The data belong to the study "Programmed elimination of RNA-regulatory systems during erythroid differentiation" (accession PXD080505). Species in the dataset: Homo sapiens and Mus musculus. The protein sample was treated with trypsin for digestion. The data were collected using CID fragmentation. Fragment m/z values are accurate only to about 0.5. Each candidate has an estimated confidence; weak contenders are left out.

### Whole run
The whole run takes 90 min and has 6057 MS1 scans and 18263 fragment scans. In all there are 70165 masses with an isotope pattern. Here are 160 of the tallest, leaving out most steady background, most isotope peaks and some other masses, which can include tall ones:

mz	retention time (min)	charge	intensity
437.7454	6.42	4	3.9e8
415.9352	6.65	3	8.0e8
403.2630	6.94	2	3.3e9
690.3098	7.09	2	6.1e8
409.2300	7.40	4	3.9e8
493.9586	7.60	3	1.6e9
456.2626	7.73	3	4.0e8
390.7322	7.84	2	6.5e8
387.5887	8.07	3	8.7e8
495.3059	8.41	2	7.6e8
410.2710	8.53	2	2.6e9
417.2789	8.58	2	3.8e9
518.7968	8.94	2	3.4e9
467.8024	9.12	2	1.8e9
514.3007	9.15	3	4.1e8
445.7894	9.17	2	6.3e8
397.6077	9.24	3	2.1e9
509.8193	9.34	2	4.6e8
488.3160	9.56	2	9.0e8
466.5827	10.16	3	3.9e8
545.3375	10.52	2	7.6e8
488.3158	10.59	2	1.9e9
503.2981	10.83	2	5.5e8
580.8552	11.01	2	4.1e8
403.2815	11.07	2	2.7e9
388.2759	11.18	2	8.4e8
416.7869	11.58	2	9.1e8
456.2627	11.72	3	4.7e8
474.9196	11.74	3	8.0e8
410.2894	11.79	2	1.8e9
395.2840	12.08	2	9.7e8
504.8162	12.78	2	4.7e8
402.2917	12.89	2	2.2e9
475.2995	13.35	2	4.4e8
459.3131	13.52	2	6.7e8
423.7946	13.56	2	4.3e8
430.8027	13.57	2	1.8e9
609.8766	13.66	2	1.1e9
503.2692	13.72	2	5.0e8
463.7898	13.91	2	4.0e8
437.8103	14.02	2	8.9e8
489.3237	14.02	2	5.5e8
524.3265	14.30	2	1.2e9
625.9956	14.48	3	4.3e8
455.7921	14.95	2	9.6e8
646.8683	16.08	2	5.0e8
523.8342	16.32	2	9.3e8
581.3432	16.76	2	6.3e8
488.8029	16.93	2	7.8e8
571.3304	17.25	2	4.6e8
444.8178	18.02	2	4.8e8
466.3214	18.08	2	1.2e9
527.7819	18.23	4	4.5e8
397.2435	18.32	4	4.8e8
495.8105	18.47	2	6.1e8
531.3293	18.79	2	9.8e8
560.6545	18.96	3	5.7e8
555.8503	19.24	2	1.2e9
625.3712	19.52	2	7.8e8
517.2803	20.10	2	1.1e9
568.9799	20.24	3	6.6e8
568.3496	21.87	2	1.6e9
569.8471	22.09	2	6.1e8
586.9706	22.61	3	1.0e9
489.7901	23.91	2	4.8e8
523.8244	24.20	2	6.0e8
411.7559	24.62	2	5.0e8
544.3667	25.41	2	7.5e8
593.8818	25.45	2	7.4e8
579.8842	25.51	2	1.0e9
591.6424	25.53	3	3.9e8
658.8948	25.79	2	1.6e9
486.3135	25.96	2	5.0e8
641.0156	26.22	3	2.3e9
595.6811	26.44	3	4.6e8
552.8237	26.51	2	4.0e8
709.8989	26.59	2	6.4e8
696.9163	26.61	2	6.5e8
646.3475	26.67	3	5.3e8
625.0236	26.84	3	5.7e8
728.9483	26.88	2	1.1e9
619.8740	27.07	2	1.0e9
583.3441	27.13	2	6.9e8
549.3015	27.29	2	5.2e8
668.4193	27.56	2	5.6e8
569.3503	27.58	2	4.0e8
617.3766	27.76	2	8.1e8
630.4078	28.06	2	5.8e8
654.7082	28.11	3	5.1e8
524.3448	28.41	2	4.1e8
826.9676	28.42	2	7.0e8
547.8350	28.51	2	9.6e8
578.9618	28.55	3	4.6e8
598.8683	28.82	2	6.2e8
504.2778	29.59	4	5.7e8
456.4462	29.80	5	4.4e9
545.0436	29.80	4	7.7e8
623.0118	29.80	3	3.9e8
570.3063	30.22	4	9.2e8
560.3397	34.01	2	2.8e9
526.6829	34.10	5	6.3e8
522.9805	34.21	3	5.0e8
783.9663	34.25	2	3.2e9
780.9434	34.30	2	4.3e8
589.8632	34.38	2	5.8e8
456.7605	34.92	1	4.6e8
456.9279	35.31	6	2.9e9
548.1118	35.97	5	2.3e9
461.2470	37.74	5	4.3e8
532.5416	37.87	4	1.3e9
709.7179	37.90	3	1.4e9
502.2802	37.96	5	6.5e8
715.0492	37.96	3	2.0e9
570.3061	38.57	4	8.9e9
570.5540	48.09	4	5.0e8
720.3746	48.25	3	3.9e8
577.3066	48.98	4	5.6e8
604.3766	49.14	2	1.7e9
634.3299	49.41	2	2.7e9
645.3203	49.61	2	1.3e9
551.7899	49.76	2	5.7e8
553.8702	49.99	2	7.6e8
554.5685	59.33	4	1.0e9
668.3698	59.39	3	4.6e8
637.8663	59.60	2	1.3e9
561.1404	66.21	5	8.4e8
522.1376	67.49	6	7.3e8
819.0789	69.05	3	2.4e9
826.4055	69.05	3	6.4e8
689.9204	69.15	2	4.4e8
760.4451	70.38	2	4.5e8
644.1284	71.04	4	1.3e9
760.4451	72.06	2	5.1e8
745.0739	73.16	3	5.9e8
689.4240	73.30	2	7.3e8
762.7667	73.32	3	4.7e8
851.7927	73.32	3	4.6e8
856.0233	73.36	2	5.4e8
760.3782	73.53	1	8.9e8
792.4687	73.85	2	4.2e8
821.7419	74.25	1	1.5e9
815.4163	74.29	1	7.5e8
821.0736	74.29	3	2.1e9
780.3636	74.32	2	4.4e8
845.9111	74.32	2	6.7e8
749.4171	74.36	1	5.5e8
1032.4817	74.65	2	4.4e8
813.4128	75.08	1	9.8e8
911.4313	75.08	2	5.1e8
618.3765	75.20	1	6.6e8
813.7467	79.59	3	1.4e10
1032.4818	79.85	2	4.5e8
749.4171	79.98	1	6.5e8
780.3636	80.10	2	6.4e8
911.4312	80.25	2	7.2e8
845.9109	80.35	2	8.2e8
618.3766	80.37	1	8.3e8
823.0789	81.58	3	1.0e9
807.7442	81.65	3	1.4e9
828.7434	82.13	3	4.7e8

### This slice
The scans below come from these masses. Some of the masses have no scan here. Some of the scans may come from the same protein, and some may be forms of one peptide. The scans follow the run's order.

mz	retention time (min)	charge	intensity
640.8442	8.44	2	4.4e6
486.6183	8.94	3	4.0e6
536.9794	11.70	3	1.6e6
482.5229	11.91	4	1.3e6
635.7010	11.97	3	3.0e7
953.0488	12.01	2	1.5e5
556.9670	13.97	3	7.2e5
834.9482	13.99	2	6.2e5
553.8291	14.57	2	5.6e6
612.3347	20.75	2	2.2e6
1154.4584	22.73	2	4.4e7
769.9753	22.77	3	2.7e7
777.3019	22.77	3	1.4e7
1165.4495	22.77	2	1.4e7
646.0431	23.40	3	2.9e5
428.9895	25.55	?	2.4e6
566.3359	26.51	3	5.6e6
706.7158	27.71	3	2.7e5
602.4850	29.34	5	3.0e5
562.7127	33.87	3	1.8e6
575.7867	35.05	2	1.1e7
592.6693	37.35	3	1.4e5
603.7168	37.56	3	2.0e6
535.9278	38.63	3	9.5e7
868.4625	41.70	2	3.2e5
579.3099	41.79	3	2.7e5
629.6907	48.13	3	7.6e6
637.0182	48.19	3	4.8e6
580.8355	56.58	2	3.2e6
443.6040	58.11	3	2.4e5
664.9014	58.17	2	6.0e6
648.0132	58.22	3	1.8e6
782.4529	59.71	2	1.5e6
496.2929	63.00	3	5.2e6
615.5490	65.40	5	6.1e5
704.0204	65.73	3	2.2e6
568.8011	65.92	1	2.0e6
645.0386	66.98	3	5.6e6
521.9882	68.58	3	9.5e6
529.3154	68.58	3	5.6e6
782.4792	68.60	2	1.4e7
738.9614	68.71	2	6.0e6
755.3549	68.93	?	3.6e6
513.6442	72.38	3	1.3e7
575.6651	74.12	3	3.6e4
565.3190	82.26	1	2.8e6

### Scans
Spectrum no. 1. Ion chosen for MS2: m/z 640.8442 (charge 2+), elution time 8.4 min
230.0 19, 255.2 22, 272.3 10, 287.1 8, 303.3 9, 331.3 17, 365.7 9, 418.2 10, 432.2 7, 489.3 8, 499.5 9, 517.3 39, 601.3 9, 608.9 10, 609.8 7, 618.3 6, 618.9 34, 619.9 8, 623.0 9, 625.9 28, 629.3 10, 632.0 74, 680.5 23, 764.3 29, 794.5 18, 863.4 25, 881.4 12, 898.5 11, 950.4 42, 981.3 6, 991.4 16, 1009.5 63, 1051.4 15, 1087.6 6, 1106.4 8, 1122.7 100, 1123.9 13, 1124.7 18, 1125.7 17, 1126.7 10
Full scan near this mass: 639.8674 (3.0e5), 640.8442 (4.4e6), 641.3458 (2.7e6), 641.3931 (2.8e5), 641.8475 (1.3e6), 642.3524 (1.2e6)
Possible peptides: {"[+229.1629]-TSVYNSQPR": "99%"}
Protein: Interferon-induced very large GTPase 1 (Gvin1, Q80SU7)
Annotated peaks:
255.2	y2-NH3
272.3	y2
303.3	a1
331.3	b1
418.2	b2
432.2	y7++
489.3	a3
517.3	b3
601.3	y5
632.0	precursor-H2O++
680.5	b4
764.3	y6
794.5	b5
863.4	y7
881.4	b6
950.4	y8
991.4	b7-H2O
1009.5	b7
1106.4	b8

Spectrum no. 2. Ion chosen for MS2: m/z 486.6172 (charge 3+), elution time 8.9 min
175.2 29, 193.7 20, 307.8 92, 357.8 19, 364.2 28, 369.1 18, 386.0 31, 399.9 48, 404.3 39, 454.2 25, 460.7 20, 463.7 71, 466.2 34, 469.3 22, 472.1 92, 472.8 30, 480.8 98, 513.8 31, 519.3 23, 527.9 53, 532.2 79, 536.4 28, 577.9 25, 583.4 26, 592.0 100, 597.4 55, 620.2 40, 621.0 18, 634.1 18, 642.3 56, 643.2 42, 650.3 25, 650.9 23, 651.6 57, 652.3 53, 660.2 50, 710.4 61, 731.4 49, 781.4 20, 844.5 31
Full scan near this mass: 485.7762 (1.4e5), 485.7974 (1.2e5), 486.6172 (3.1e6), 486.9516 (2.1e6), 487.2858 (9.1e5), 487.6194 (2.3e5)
Possible peptides: {"[+229.1629]-RVELAQQQTR": "99%"}
Protein: Transmembrane channel-like protein 8 (Tmc8, Q7TN58)
Annotated peaks:
175.2	y1
193.7	b1++
307.8	b3++
364.2	b4++
399.9	b5++
404.3	y3
463.7	b6++
480.8	precursor-H2O+++
519.3	b7-NH3++ or b7-H2O++
527.9	b7++
532.2	y4
592.0	b8++
642.3	b9++
660.2	y5
731.4	y6
844.5	y7

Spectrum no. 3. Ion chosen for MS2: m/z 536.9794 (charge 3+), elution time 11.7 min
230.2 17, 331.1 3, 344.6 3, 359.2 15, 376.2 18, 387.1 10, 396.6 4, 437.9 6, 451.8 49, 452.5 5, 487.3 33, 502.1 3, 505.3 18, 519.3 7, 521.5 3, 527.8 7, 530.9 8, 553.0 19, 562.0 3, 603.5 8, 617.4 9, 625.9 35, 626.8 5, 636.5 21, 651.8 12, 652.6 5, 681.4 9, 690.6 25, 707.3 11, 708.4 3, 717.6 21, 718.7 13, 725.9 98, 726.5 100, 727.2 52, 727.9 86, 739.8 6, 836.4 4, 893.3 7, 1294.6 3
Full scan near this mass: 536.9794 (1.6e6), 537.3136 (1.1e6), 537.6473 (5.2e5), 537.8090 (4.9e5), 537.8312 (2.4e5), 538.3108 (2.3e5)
Possible peptides: {"[+229.1629]-EK[+229.1629]GEAMEK[+229.1629]": "99%"}
Protein: DIS3-like exonuclease 1 (Dis3l, Q8C0S1)
Annotated peaks:
331.1	a1
359.2	b1
376.2	y1
387.1	b3++
451.8	b4++
487.3	b5++
505.3	y2
530.9	precursor-H2O+++
553.0	b6++
625.9	y7++
636.5	y3
707.3	y4
708.4	y4 isotope
836.4	y5
893.3	y6

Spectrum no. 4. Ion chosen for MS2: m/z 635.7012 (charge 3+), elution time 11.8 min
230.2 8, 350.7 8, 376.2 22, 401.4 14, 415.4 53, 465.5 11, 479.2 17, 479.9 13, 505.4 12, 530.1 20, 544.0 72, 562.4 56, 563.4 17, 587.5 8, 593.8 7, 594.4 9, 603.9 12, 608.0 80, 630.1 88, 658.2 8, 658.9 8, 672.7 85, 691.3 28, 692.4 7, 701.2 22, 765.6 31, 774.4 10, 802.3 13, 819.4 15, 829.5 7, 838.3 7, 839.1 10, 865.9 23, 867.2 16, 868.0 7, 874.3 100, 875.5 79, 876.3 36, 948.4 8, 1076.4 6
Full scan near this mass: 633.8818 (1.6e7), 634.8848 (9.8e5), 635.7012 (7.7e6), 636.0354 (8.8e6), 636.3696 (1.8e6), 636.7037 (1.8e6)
Possible peptides: {"[+229.1629]-K[+229.1629]LEQEQEGEK[+229.1629]": "99%"}
Protein: Beta-adducin (Add2, Q9QYB8)
Annotated peaks:
350.7	b2++
376.2	y1
401.4	y5-H2O++
415.4	b3++
479.2	b4++
505.4	y2
544.0	b5++
562.4	y3
563.4	y3 isotope
587.5	b1
594.4	y8-H2O++
608.0	b6++
630.1	precursor-H2O+++
672.7	b7++
691.3	y4
692.4	y4 isotope
701.2	b8++
765.6	b9++
819.4	y5
829.5	b3
948.4	y6
1076.4	y7

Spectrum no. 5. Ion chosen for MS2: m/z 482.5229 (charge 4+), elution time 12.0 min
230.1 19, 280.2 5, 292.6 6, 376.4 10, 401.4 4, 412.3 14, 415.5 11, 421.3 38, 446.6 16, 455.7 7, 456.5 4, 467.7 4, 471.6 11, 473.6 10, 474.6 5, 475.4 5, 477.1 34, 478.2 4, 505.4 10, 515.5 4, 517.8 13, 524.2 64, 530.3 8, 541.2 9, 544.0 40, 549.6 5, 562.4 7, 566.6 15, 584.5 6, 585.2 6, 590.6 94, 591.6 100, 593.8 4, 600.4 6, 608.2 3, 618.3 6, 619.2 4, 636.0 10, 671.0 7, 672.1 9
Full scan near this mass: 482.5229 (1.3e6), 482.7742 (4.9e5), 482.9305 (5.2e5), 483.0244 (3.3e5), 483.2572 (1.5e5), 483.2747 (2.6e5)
Relative to scan 4, the neutral mass is about 21.98 Da heavier. Recurring here: scan 4's b3++, b5++ and y1. Moved by the same mass: scan 4's y3 to 584.5.
Possible peptides: {"[+229.1629]-K[+229.1629]LEQEQEGEK[+229.1629] and a sodium ion in place of a proton (+21.982 Da), position not fixed by the fragments": "90%"}
Protein: Beta-adducin (Add2, Q9QYB8)
Annotated peaks:
376.4	y1
412.3	y5-H2O++
415.5	b3++
421.3	y5++
544.0	b5++
584.5	y3
671.0	y9++

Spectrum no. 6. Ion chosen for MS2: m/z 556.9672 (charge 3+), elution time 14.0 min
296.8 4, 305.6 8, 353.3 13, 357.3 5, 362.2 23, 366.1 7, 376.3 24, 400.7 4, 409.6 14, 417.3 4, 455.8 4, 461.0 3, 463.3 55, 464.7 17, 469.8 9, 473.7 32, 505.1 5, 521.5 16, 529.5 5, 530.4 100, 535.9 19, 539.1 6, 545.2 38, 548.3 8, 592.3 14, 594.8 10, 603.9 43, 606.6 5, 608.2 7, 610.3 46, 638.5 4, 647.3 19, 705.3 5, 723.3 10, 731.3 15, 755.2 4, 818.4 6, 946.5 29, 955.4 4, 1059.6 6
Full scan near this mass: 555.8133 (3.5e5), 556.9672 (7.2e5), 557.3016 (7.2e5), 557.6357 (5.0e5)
Possible peptides: {"[+229.1629]-SPSTESQLM[+15.9949]SK[+229.1629]": "99%"}
Protein: Beta-adducin (Add2, Q9QYB8)
Annotated peaks:
305.6	y3++
357.3	b5-H2O++
362.2	y4++
366.1	b5++
376.3	y1
400.7	b6-H2O++
409.6	b6++
417.3	y5-H2O++
463.3	y2
464.7	b7-H2O++
469.8	y6++
473.7	b7++
521.5	b8-H2O++
530.4	b8++
592.3	y3-H2O
594.8	b9-H2O++
603.9	b9++
610.3	y3
638.5	b10-H2O++
647.3	b10++
705.3	y4-H2O
723.3	y4
731.3	b5
818.4	b6
946.5	b7
1059.6	b8

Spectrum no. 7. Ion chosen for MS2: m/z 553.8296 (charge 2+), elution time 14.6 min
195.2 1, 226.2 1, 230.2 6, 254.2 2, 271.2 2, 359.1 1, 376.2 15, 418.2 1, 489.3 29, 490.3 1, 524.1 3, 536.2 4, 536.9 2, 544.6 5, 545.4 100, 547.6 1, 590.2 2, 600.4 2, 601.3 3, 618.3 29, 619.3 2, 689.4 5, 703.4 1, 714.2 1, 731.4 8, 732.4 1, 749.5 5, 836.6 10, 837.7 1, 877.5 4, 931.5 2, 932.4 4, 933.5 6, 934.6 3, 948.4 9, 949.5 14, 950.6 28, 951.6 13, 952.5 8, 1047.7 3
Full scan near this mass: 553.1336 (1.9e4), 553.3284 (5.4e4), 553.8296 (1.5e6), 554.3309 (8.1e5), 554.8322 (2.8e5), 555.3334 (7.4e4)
Possible peptides: {"RNFAELK[+229.1629]": "99%"}
Protein: Large ribosomal subunit protein uL30 (Rpl7, P14148)
Annotated peaks:
254.2	b2-NH3
271.2	b2
376.2	y1
418.2	b3
489.3	y2
490.3	y2 isotope
590.2	a5
618.3	b5 or y3
689.4	y4
731.4	b6
732.4	b6 isotope
836.6	y5
837.7	y5 isotope
932.4	y6-H2O
933.5	y6-NH3
934.6	y6-NH3 isotope
950.6	y6
951.6	y6 isotope

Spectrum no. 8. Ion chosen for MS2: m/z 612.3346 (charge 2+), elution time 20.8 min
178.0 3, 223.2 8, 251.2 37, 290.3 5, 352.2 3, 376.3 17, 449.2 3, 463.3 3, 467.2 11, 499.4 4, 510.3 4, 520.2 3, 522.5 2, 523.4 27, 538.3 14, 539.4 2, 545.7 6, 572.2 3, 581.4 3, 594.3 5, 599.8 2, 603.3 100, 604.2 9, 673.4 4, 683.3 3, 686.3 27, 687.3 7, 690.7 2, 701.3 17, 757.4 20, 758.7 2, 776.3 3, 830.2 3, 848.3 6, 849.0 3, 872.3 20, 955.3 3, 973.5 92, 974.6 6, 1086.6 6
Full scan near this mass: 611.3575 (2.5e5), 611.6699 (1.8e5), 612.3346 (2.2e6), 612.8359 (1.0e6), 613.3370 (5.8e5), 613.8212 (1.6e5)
Possible peptides: {"HLTDAYFK[+229.1629]": "99%"}
Protein: Large ribosomal subunit protein eL6 (Rpl6, P47911)
Annotated peaks:
223.2	a2
251.2	b2
352.2	b3
376.3	y1
449.2	b4-H2O
467.2	b4
510.3	a5
520.2	b5-H2O
523.4	y2
538.3	b5
539.4	b5 isotope
603.3	precursor-H2O++
673.4	a6
683.3	b6-H2O
686.3	y3
687.3	y3 isotope
701.3	b6
757.4	y4
848.3	b7
872.3	y5
973.5	y6
974.6	y6 isotope
1086.6	y7

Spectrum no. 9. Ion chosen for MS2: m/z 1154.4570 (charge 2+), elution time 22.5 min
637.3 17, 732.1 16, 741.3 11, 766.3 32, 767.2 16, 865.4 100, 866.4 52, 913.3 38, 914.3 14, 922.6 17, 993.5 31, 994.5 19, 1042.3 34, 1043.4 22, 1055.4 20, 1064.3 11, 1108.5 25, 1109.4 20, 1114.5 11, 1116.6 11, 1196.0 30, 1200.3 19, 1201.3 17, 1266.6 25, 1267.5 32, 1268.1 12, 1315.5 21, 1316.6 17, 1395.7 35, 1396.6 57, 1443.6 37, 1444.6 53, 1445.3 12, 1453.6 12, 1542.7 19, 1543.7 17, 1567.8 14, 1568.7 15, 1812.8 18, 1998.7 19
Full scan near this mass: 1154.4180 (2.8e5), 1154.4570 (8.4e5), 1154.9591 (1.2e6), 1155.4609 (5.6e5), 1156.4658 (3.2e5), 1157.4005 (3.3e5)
Possible peptides: {"[+229.1629]-DYEEVGADSAEGDDEGEEY": "95%"}
Protein: Tubulin alpha-1C chain (Tuba1c, P68373)
Annotated peaks:
637.3	b3
741.3	y6
766.3	b4
767.2	b4 isotope
865.4	b5
866.4	b5 isotope
913.3	y8
914.3	y8 isotope
922.6	b6
993.5	b7
994.5	b7 isotope
1042.3	y9
1043.4	y9 isotope
1108.5	b8
1109.4	b8 isotope
1200.3	y11
1201.3	y11 isotope
1266.6	b10
1315.5	y12
1316.6	y12 isotope
1395.7	b11
1443.6	y14
1542.7	y15
1543.7	y15 isotope
1567.8	b13
1568.7	b13 isotope

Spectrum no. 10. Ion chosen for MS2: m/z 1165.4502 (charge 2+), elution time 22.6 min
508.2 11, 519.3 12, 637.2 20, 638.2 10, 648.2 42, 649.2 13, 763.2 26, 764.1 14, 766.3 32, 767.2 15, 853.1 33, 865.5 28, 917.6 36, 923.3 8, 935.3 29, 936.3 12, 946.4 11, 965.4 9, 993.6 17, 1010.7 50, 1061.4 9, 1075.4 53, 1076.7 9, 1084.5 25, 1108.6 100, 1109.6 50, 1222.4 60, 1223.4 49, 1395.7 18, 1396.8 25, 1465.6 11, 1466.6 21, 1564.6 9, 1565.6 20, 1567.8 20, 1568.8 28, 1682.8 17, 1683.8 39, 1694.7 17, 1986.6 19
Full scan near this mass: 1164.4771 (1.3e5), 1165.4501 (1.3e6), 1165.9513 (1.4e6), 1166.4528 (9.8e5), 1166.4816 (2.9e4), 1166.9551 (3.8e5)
Compared with scan 9, the neutral mass is about 21.99 Da heavier. Recurring here: that scan's b3, b4, b5, b7, b8, b11 and b13. Shifted by that mass: scan 9's y6 to 763.2, y8 to 935.3, y11 to 1222.4, y14 to 1465.6, y15 to 1564.6.
Possible peptides: {"[+229.1629]-DYEEVGADSAEGDDEGEEY and a sodium ion in place of a proton (+21.982 Da), position not fixed by the fragments": "90%"}
Protein: Tubulin alpha-1C chain (Tuba1c, P68373)
Annotated peaks:
508.2	b2
519.3	y4
637.2	b3
638.2	b3 isotope
648.2	y5
649.2	y5 isotope
763.2	y6
764.1	y6 isotope
766.3	b4
767.2	b4 isotope
865.5	b5
935.3	y8
936.3	y8 isotope
965.4	a7
993.6	b7
1108.6	b8
1109.6	b8 isotope
1222.4	y11
1223.4	y11 isotope
1395.7	b11
1465.6	y14
1564.6	y15
1567.8	b13
1682.8	b14

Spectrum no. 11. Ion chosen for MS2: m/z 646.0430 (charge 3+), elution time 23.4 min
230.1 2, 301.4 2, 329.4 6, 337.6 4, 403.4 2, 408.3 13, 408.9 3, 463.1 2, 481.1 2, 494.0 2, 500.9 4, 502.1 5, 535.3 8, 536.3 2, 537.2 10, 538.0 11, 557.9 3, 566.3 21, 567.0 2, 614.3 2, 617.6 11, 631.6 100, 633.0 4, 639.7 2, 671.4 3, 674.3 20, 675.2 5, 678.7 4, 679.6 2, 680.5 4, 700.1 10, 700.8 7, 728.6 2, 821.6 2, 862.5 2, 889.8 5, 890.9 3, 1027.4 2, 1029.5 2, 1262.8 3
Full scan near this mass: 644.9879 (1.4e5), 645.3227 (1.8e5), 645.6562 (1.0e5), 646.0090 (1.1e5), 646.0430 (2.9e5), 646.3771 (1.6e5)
Possible peptides: {"[+229.1629]-K[+229.1629]LDSTAGMPNSK[+229.1629]": "99%"}
Protein: Proliferation marker protein Ki-67 (Mki67, E9PVX6)
Annotated peaks:
337.6	y4++
408.3	b3++
538.0	b6++
566.3	b7++
631.6	b8++
671.4	b9-H2O++
674.3	y4
675.2	y4 isotope
680.5	b9++
728.6	b10-H2O++
862.5	y6
1262.8	b8

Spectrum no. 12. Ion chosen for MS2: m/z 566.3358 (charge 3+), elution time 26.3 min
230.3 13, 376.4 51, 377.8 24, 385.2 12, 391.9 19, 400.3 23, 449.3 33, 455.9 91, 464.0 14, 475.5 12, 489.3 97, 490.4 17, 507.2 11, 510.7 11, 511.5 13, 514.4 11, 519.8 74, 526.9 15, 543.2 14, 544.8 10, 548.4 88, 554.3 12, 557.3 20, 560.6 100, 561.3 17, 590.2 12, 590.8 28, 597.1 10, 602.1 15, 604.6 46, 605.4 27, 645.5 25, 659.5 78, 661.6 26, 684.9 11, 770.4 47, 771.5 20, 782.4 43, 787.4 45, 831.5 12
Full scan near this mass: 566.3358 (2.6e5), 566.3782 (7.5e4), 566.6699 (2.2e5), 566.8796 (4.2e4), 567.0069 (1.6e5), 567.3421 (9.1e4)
Possible peptides: {"[+229.1629]-VGQMHQQGILK[+229.1629]": "99%"}
Protein: CCR4-NOT transcription complex subunit 1 (Cnot1, Q6ZQ08)
Annotated peaks:
376.4	y1
391.9	b5++
455.9	b6++
489.3	y2
490.4	y2 isotope
514.4	b3
519.8	b7++
526.9	y7++
548.4	b8++
560.6	precursor-H2O+++
604.6	b9++
645.5	b4
659.5	y4
661.6	b10++
684.9	y10++
782.4	b5
787.4	y5

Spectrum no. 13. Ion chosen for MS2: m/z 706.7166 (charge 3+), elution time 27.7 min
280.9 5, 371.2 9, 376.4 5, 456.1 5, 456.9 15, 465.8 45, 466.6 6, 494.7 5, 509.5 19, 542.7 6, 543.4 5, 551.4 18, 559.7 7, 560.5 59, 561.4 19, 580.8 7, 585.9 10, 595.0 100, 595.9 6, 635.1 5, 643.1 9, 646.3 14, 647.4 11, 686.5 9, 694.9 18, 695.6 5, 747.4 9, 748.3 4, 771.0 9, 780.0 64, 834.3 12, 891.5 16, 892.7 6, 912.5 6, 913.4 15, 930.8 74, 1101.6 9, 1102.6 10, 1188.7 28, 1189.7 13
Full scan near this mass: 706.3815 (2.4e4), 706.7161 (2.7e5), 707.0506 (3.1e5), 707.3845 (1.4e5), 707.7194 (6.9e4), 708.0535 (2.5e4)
Possible peptides: {"[+229.1629]-TESVTSGPLSPEGSPSK[+229.1629]": "99%"}
Protein: Beta-adducin (Add2, Q9QYB8)
Annotated peaks:
280.9	y3++
376.4	y1
465.8	y7++
494.7	b8++
509.5	y8++
543.4	y3-NH3
551.4	b9++
560.5	y3
561.4	y3 isotope
585.9	b10-H2O++
595.0	b10++
643.1	y11++
646.3	b4
647.4	y4
686.5	y12++ or y5-H2O
747.4	b5
748.3	b5 isotope
771.0	b14-H2O++
780.0	b14++
891.5	b7
912.5	y7-H2O
913.4	y7-NH3
1101.6	b9
1188.7	b10
1189.7	b10 isotope

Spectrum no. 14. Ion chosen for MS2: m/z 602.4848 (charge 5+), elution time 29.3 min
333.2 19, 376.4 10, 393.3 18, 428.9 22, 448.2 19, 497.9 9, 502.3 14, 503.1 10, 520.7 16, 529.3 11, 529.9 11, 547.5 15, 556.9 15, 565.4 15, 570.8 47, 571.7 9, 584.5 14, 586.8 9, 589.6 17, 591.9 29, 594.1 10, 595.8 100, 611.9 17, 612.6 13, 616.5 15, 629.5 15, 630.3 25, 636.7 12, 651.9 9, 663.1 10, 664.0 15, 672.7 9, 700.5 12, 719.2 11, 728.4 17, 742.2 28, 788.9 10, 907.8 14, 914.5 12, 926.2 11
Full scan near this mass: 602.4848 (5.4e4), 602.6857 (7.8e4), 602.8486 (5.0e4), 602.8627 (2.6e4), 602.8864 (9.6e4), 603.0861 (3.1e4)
Possible peptides: {"[+229.1629]-LTQFHFHWGNSNDHGSEHTVDGTR": "99%"}
Protein: Carbonic anhydrase 1 (Ca1, P13634)
Annotated peaks:
333.2	y3
428.9	b5++
448.2	y4
529.9	y10++
547.5	y5
570.8	b7++
630.3	y6-H2O
907.8	b13++
914.5	y8

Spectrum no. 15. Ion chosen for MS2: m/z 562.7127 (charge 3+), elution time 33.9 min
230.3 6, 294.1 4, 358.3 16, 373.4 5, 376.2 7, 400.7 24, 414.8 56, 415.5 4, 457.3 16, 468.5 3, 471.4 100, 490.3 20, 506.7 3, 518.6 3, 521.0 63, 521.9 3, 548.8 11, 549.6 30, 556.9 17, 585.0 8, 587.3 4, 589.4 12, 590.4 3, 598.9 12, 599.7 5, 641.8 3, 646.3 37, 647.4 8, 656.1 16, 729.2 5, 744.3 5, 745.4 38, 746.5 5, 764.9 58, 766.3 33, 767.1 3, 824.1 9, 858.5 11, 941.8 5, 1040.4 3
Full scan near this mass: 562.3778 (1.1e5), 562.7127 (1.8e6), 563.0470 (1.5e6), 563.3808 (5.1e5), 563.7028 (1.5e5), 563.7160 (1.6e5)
Possible peptides: {"[+229.1629]-K[+229.1629]QLIVGVNK[+229.1629]": "99%"}
Protein: Elongation factor 1-alpha 1 (Eef1a1, P10126) (or a close relative)
Annotated peaks:
294.1	b1++
358.3	y1-H2O or b2++
373.4	y5++
376.2	y1
414.8	b3++
471.4	b4++
490.3	y2
521.0	b5++
549.6	b6++
556.9	precursor-H2O+++
587.3	b1
589.4	y3
590.4	y3 isotope
598.9	b7++
646.3	y4
647.4	y4 isotope
656.1	b8++
745.4	y5
746.5	y5 isotope
858.5	y6

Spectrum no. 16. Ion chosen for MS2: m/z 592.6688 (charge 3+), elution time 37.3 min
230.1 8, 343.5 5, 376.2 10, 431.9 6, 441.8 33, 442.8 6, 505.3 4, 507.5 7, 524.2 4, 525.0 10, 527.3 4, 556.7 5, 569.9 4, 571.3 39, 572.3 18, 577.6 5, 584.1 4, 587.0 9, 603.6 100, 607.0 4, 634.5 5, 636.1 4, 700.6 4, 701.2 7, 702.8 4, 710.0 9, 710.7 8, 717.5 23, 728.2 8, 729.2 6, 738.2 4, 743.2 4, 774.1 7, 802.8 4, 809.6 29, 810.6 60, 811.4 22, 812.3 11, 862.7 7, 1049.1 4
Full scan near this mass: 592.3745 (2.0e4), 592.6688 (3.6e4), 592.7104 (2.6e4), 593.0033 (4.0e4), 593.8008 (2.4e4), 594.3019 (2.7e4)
Possible peptides: {"[+229.1629]-IVEPPENIQEK[+229.1629] with a sodium ion in place of a proton (+21.982 Da) (unlocalised)": "90%"}
Protein: CCR4-NOT transcription complex subunit 1 (Cnot1, Q6ZQ08)
Annotated peaks:
376.2	y1
505.3	y2
571.3	b3
587.0	precursor-H2O+++
603.6	y8++
717.5	y10++

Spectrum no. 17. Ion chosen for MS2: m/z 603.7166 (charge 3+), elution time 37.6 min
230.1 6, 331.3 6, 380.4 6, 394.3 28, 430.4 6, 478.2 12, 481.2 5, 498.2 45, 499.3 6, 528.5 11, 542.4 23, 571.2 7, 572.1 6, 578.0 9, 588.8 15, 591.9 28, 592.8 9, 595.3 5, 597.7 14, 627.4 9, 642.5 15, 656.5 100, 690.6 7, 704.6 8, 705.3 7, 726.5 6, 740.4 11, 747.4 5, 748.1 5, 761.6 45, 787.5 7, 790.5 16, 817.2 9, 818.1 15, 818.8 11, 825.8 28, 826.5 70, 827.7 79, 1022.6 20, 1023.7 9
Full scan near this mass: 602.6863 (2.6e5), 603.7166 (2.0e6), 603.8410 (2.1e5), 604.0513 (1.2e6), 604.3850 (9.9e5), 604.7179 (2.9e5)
Possible peptides: {"[+229.1629]-TVK[+229.1629]PAQVEPLLR": "99%"}
Protein: Nicotinate phosphoribosyltransferase (Naprt, Q8CC86)
Annotated peaks:
331.3	b1
394.3	b3++
430.4	b2
478.2	b5++
481.2	y4-NH3
498.2	y4
499.3	y4 isotope
542.4	b6++
591.9	b7++
597.7	precursor-H2O+++
627.4	y5
656.5	b8++
690.6	y10++
705.3	b9++
726.5	y6
740.4	y11++
761.6	b10++
787.5	b3
818.1	b11++
1022.6	y9
1023.7	y9 isotope

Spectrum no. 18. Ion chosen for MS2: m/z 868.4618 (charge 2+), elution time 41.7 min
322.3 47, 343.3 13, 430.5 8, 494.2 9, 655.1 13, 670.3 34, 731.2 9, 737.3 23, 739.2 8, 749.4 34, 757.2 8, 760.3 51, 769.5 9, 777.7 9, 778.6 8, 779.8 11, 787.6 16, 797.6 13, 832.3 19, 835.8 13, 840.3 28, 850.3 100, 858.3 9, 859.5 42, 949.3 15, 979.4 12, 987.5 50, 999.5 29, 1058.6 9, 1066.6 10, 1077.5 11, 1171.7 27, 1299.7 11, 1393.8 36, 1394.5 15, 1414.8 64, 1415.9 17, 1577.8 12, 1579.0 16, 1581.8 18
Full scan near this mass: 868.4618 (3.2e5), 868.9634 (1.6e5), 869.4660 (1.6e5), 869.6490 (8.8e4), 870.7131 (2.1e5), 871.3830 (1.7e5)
Possible peptides: {"[+229.1629]-ISTQQAEALQDFR": "99%"}
Protein: DIS3-like exonuclease 1 (Dis3l, Q8C0S1)
Annotated peaks:
322.3	y2
343.3	b1
749.4	y6
769.5	b5-H2O
787.6	b5
859.5	precursor-H2O++
987.5	b7
1058.6	b8
1077.5	y9
1171.7	b9
1299.7	b10
1393.8	y12
1414.8	b11
1415.9	b11 isotope

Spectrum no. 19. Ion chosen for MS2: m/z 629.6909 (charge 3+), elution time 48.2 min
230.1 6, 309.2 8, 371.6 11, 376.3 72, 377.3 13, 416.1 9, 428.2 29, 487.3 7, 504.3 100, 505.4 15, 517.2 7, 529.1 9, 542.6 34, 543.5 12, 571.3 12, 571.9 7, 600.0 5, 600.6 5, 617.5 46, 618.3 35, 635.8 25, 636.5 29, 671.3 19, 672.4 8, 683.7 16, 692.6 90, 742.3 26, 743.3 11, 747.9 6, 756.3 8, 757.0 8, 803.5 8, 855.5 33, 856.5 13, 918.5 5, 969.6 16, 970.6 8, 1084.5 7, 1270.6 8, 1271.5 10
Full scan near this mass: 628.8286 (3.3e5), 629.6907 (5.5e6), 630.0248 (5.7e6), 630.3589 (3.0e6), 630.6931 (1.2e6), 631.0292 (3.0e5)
Possible peptides: {"[+229.1629]-GAAIEALNDGELQK[+229.1629]": "99%"}
Protein: Hsc70-interacting protein (St13, Q99L47)
Annotated peaks:
309.2	y3++
376.3	y1
377.3	y1 isotope
428.2	b7++
487.3	y2-NH3
504.3	y2
505.4	y2 isotope
517.2	y7++
542.6	b9++
571.3	b10++
600.0	y9-H2O++
617.5	y3
635.8	b11++
671.3	b5
672.4	b5 isotope
692.6	b12++
742.3	b6
743.3	b6 isotope
756.3	b13++ or y12-H2O++
803.5	y5
855.5	b7
856.5	b7 isotope
918.5	y6
969.6	b8
970.6	b8 isotope
1084.5	b9
1270.6	b11

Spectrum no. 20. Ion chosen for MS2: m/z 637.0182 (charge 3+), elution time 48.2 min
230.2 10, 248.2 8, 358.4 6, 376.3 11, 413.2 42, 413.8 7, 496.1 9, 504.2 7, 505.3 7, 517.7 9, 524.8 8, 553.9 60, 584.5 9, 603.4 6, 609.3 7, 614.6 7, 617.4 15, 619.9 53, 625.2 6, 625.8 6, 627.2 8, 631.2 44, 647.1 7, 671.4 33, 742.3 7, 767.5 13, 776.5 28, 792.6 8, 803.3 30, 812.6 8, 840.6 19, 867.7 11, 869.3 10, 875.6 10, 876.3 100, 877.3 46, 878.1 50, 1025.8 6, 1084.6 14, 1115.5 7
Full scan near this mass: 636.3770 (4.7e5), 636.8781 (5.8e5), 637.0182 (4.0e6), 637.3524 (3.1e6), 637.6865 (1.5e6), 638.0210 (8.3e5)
Possible peptides: no peptide assigned

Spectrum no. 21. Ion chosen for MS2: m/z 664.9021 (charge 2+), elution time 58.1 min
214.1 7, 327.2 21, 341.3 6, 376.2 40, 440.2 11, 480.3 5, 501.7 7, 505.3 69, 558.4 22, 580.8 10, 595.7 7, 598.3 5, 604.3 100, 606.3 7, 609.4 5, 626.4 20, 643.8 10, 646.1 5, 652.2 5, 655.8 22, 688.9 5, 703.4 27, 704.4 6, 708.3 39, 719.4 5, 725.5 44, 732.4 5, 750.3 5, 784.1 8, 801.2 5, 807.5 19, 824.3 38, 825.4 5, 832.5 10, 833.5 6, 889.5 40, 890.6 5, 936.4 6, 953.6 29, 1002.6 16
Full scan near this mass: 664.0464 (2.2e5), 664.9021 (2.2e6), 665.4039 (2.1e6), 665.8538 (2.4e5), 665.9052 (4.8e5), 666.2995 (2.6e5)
Possible peptides: {"VNILGEVVEK[+229.1629]": "99%"}
Protein: Beta-adducin (Add2, Q9QYB8)
Annotated peaks:
214.1	b2
327.2	b3
376.2	y1
440.2	b4
480.3	b5-NH3
501.7	y7++
505.3	y2
558.4	y8++
598.3	a6
604.3	y3
609.4	b6-NH3
626.4	b6
655.8	precursor-H2O++
703.4	y4
704.4	y4 isotope
708.3	b7-NH3
725.5	b7
807.5	b8-NH3
824.3	b8
825.4	b8 isotope
832.5	y5
833.5	y5 isotope
889.5	y6
890.6	y6 isotope
936.4	b9-NH3
953.6	b9
1002.6	y7

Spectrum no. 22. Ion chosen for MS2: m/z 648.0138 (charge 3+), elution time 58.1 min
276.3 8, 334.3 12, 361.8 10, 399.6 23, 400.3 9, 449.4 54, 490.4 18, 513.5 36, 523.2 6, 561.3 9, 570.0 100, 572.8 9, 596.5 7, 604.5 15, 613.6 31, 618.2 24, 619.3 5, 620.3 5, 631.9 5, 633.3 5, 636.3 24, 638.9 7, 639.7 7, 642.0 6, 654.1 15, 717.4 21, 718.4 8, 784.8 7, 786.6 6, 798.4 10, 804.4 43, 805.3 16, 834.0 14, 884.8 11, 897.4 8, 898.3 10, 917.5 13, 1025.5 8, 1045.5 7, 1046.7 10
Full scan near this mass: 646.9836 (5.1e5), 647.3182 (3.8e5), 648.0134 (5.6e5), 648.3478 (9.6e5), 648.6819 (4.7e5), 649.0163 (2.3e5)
Possible peptides: {"[+229.1629]-EPNPMVQLSVQDVTR": "99%"}
Protein: Extended synaptotagmin-1 (Esyt1, Q3U7R1)
Annotated peaks:
276.3	y2
334.3	b4++
399.6	b5++
449.4	b6++
490.4	y4
513.5	b7++
523.2	y9++
570.0	b8++
572.8	y10++
604.5	b9-H2O++
613.6	b9++
618.2	y5
619.3	y5 isotope
642.0	precursor-H2O+++
654.1	b10-H2O++
717.4	y6
718.4	y6 isotope
798.4	b5
804.4	y7
805.3	y7 isotope
834.0	b13++
884.8	b14++
897.4	b6
917.5	y8
1025.5	b7
1045.5	y9

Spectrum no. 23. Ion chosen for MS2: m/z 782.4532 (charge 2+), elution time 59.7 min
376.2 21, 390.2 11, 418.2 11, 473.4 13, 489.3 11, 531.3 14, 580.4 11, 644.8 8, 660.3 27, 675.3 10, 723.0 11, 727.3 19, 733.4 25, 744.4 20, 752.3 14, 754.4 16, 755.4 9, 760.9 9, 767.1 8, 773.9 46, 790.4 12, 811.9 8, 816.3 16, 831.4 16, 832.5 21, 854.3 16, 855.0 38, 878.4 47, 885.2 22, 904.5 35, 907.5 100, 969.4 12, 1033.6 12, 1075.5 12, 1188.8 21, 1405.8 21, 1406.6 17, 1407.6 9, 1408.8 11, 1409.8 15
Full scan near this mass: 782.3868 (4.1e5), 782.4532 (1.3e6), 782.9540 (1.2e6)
Possible peptides: {"[+229.1629]-GMIENGPFLK[+229.1629]": "99%"}
Protein: Interferon-induced very large GTPase 1 (Gvin1, Q80SU7)
Annotated peaks:
376.2	y1
390.2	a2
418.2	b2
489.3	y2
531.3	b3
660.3	b4
733.4	y4
773.9	precursor-H2O++
790.4	y5
831.4	b6
904.5	y6
1033.6	y7
1075.5	b8

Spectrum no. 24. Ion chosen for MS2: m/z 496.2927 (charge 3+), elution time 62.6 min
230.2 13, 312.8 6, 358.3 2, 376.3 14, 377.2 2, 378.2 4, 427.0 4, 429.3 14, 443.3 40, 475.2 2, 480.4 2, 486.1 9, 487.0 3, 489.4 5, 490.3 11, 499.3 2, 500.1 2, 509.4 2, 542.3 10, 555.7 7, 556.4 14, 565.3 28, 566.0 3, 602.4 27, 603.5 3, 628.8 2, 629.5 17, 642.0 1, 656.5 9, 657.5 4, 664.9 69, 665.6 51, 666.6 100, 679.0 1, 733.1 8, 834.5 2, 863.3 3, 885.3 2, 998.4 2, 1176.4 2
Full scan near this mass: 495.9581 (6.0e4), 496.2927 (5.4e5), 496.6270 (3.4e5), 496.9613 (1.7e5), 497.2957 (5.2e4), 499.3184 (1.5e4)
Possible peptides: {"[+229.1629]-C[+57.0215]VLQMHIK[+229.1629]": "60%", "[+229.1629]-EWNPELIK[+229.1629]": "10%"}
Protein: Protein MMS22-like (Mms22l, B1AUR6), if the peptide is right
Annotated peaks (top candidate):
358.3	y1-H2O
376.3	y1
377.2	y1 isotope
443.3	y5++
490.3	precursor-H2O+++
556.4	b7++
602.4	b3
603.5	b3 isotope

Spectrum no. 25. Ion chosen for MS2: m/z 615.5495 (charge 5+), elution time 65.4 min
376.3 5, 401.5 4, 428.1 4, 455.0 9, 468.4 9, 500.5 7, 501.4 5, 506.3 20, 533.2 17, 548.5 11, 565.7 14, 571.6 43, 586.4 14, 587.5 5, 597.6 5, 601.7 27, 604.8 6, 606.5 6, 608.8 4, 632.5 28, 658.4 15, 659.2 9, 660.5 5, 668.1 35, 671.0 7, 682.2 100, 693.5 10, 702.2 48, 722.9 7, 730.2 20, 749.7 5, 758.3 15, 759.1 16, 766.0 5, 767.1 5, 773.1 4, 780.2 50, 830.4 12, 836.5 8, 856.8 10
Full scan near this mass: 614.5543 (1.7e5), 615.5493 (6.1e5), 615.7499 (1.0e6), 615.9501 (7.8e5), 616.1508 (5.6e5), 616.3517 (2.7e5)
Possible peptides: {"[+229.1629]-GLLSSAEGEPAVPVLSNHRPPQPLK[+229.1629] with a sodium ion in place of a proton (+21.982 Da) (unlocalised)": "90%"}
Protein: Carbonic anhydrase 1 (Ca1, P13634)
Annotated peaks:
376.3	y1
455.0	y6++
548.5	b9++
571.6	y13+++
586.4	y3
587.5	y3 isotope
601.7	y8++
632.5	b11++
658.4	y9++
682.2	b12++
702.2	y10++
758.3	b6
780.2	b14++
830.4	b22+++
836.5	b15++
856.8	y13++

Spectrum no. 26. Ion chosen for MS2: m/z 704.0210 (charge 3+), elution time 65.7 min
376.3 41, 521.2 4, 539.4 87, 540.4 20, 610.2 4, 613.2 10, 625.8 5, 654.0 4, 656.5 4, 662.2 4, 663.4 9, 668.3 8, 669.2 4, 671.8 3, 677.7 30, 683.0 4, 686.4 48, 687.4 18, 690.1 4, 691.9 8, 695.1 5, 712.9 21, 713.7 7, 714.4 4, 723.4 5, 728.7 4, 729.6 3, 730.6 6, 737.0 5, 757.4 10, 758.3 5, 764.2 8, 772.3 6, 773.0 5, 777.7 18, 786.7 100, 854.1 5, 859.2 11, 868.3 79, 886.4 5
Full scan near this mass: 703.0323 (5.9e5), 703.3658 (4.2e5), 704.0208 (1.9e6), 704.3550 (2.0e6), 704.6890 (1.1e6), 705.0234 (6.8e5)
Possible peptides: {"NHGMVALGDTVEEAFYK[+229.1629]": "99%"}
Protein: Beta-adducin (Add2, Q9QYB8)
Annotated peaks:
376.3	y1
539.4	y2
540.4	y2 isotope
610.2	b6
613.2	b12++
677.7	b13++
686.4	y3
687.4	y3 isotope
712.9	b14++
723.4	b7
757.4	y4
758.3	y4 isotope
786.7	y12++ or b15++
868.3	b16++
886.4	y5

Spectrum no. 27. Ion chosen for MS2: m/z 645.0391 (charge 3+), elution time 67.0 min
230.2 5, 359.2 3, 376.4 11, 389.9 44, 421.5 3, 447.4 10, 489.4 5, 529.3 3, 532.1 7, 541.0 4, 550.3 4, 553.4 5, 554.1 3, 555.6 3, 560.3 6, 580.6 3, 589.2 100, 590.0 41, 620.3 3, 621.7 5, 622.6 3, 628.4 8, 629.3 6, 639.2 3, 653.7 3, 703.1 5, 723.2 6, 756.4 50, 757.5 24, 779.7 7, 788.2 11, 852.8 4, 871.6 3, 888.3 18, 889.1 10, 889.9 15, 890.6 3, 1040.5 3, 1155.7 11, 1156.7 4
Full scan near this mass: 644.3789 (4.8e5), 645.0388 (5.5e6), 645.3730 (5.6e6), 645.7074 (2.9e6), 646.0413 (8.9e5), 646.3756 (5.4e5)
Possible peptides: no confident match

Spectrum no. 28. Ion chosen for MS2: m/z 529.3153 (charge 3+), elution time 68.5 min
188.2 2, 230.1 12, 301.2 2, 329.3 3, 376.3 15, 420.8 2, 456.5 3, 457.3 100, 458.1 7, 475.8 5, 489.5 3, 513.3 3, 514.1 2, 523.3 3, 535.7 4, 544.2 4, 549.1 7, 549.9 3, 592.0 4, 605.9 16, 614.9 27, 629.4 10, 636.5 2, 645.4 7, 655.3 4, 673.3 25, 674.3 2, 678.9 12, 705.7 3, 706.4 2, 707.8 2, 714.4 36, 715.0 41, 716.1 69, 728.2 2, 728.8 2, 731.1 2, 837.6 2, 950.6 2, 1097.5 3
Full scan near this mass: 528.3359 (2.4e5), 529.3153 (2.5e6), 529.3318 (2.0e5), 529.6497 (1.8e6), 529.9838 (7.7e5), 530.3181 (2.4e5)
Possible peptides: {"[+229.1629]-VGASEAALFLK[+229.1629] + a sodium ion in place of a proton (+21.982 Da) (site open)": "90%"}
Protein: Epidermal growth factor receptor substrate 15-like 1 (Eps15l1, Q60902)
Annotated peaks:
329.3	b1
376.3	y1
457.3	b3
475.8	b8++
489.5	y2
544.2	b4
592.0	y9-H2O++
605.9	b10++
629.4	y10++
636.5	y3
837.6	b7
950.6	b8
1097.5	b9

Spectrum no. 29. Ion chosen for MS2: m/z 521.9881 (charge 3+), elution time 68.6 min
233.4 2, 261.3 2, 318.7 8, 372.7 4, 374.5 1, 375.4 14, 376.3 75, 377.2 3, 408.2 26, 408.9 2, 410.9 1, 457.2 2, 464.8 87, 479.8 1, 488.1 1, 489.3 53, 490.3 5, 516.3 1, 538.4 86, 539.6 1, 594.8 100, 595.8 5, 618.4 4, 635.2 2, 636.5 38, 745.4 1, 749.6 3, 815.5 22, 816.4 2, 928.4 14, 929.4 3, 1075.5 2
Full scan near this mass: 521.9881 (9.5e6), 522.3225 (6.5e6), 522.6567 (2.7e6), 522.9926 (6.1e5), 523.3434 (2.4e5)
Relative to scan 28, the neutral mass is about 21.98 Da lighter. Shared peaks include that scan's y1, y2 and y3. Moved by the same mass, divided by the ion's charge: scan 28's b7 to 815.5, b8 to 928.4, b8++ to 464.8, b9 to 1075.5, b10++ to 594.8.
Possible peptides: {"[+229.1629]-VGASEAALFLK[+229.1629]": "99%"}
Protein: Epidermal growth factor receptor substrate 15-like 1 (Eps15l1, Q60902)
Annotated peaks:
318.7	y3++
372.7	b6++
375.4	y4++
376.3	y1
377.2	y1 isotope
408.2	b7++
464.8	b8++
489.3	y2
490.3	y2 isotope
538.4	b9++
594.8	b10++
636.5	y3
749.6	y4
815.5	b7
816.4	b7 isotope
928.4	b8
929.4	b8 isotope
1075.5	b9

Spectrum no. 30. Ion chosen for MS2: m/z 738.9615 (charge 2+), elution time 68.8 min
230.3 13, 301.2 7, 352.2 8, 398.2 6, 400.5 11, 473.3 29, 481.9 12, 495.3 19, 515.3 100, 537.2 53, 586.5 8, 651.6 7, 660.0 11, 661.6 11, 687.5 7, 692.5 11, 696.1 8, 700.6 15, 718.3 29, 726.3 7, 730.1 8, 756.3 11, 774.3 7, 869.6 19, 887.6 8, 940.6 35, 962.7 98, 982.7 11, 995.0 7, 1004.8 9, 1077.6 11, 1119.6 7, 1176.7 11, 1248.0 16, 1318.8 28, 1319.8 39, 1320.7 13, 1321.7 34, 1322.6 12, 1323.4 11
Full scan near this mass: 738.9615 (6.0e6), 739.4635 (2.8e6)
Possible peptides: no reliable match

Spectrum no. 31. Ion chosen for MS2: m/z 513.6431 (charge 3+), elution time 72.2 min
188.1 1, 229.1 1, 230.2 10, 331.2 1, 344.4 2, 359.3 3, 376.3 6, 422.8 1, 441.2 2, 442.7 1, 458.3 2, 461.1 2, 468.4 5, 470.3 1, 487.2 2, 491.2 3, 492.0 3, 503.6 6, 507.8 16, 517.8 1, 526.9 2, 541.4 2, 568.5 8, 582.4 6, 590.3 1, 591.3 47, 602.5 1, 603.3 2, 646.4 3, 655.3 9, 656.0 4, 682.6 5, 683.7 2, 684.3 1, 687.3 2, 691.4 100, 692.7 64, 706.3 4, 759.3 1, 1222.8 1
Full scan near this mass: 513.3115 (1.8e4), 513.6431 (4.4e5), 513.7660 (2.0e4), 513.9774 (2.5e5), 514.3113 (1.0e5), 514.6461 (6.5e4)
Possible peptides: {"[+229.1629]-THNLK[+229.1629]AGPSR": "90%"}
Annotated peaks:
359.3	y3
468.4	b2
507.8	precursor-H2O+++
582.4	b3
591.3	b7++

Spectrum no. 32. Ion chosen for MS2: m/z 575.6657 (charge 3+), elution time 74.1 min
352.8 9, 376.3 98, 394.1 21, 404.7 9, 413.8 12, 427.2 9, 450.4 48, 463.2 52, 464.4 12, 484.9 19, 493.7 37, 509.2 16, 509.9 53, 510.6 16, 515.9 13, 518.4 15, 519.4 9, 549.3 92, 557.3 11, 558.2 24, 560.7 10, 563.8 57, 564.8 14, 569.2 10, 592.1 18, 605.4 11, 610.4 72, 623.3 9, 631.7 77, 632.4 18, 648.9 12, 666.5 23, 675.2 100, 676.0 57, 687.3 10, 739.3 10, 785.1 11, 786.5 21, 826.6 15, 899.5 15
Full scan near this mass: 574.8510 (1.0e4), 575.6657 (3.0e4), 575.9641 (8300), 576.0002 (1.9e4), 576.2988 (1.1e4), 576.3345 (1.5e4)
Possible peptides: {"[+229.1629]-SLQEVLSEFSK[+229.1629]": "99%"}
Protein: Pleckstrin homology domain-containing family M member 1 (Plekhm1, Q7TSI1)
Annotated peaks:
376.3	y1
413.8	y5++
450.4	b6++
463.2	y2
464.4	y2 isotope
484.9	b7-H2O++
493.7	b7++
549.3	b8-H2O++
558.2	b3 or b8++
610.4	y3
631.7	b9++
666.5	b10-H2O++
675.2	b10++
687.3	b4
739.3	y4
786.5	b5
826.6	y5
899.5	b6

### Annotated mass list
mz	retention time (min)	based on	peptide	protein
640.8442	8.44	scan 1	[+229.1629]-TSVYNSQPR	Gvin1
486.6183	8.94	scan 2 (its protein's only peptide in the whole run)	[+229.1629]-RVELAQQQTR	Tmc8 (rests on one peptide)
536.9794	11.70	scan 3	[+229.1629]-EK[+229.1629]GEAMEK[+229.1629]	Dis3l
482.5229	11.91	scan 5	[+229.1629]-K[+229.1629]LEQEQEGEK[+229.1629] and a sodium ion in place of a proton (+21.982 Da), position not fixed by the fragments	Add2
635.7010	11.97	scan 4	[+229.1629]-K[+229.1629]LEQEQEGEK[+229.1629]	Add2
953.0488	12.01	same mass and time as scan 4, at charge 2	[+229.1629]-K[+229.1629]LEQEQEGEK[+229.1629]	Add2
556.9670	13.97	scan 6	[+229.1629]-SPSTESQLM[+15.9949]SK[+229.1629]	Add2
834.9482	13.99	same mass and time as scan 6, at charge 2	[+229.1629]-SPSTESQLM[+15.9949]SK[+229.1629]	Add2
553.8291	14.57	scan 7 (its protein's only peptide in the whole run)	RNFAELK[+229.1629]	Rpl7 (rests on one peptide)
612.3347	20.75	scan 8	HLTDAYFK[+229.1629]	Rpl6
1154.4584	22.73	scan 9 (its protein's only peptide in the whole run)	[+229.1629]-DYEEVGADSAEGDDEGEEY	Tuba1c (rests on one peptide)
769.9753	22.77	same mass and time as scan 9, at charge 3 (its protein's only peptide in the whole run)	[+229.1629]-DYEEVGADSAEGDDEGEEY	Tuba1c (rests on one peptide)
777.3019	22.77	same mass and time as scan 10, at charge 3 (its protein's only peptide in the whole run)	[+229.1629]-DYEEVGADSAEGDDEGEEY and a sodium ion in place of a proton (+21.982 Da), position not fixed by the fragments	Tuba1c (rests on one peptide)
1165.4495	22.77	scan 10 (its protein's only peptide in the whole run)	[+229.1629]-DYEEVGADSAEGDDEGEEY with a sodium ion in place of a proton (+21.982 Da) (unlocalised)	Tuba1c (rests on one peptide)
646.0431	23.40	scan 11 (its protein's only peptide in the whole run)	[+229.1629]-K[+229.1629]LDSTAGMPNSK[+229.1629]	Mki67 (rests on one peptide)
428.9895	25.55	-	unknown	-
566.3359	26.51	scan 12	[+229.1629]-VGQMHQQGILK[+229.1629]	Cnot1
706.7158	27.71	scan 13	[+229.1629]-TESVTSGPLSPEGSPSK[+229.1629]	Add2
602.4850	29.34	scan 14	[+229.1629]-LTQFHFHWGNSNDHGSEHTVDGTR	Ca1
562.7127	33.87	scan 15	[+229.1629]-K[+229.1629]QLIVGVNK[+229.1629]	Eef1a1 (or a close relative)
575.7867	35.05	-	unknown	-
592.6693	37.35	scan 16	[+229.1629]-IVEPPENIQEK[+229.1629] with a sodium ion in place of a proton (+21.982 Da) (unlocalised)	Cnot1
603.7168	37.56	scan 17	[+229.1629]-TVK[+229.1629]PAQVEPLLR	Naprt
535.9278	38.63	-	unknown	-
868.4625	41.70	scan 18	[+229.1629]-ISTQQAEALQDFR	Dis3l
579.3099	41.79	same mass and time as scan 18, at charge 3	[+229.1629]-ISTQQAEALQDFR	Dis3l
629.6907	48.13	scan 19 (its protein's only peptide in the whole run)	[+229.1629]-GAAIEALNDGELQK[+229.1629]	St13 (rests on one peptide)
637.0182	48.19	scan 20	unknown	-
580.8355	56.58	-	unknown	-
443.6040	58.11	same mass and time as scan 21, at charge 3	VNILGEVVEK[+229.1629]	Add2
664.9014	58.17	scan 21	VNILGEVVEK[+229.1629]	Add2
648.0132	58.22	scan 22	[+229.1629]-EPNPMVQLSVQDVTR	Esyt1
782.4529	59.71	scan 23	[+229.1629]-GMIENGPFLK[+229.1629]	Gvin1
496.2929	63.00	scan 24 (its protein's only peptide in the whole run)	[+229.1629]-C[+57.0215]VLQMHIK[+229.1629] (uncertain)	Mms22l, if the peptide is right (rests on one peptide)
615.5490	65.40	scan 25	[+229.1629]-GLLSSAEGEPAVPVLSNHRPPQPLK[+229.1629] and a sodium ion in place of a proton (+21.982 Da), position not fixed by the fragments	Ca1
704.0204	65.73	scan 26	NHGMVALGDTVEEAFYK[+229.1629]	Add2
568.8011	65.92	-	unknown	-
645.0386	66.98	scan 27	unknown	-
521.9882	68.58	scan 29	[+229.1629]-VGASEAALFLK[+229.1629]	Eps15l1
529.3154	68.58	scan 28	[+229.1629]-VGASEAALFLK[+229.1629] plus a sodium ion in place of a proton (+21.982 Da), site not determined	Eps15l1
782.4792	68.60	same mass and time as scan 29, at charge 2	[+229.1629]-VGASEAALFLK[+229.1629]	Eps15l1
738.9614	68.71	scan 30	unknown	-
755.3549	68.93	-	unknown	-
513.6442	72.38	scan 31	[+229.1629]-THNLK[+229.1629]AGPSR	-
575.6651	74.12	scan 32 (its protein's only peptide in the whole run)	[+229.1629]-SLQEVLSEFSK[+229.1629]	Plekhm1 (rests on one peptide)
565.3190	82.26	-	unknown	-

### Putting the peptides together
- Scans 1 and 23: 2 peptides of Interferon-induced very large GTPase 1 (Gvin1, Q80SU7). These scans cover residues 858-867 and 893-901 of its 2427 residues.
- Scans 3 and 18: 2 peptides of DIS3-like exonuclease 1 (Dis3l, Q8C0S1). These scans cover residues 130-137 and 379-391 of its 1053 residues.
- Scans 4, 5, 6, 13, 21 and 26: 5 peptides of Beta-adducin (Add2, Q9QYB8). These scans cover residues 188-197, 289-305, 530-540, 576-585 and 683-699 of its 725 residues.
- Scans 12 and 16: 2 peptides of CCR4-NOT transcription complex subunit 1 (Cnot1, Q6ZQ08). These scans cover residues 1087-1097 and 1879-1889 of its 2375 residues.
- Scans 14 and 25: 2 peptides of Carbonic anhydrase 1 (Ca1, P13634). These scans cover residues 91-114 and 229-253 of its 261 residues.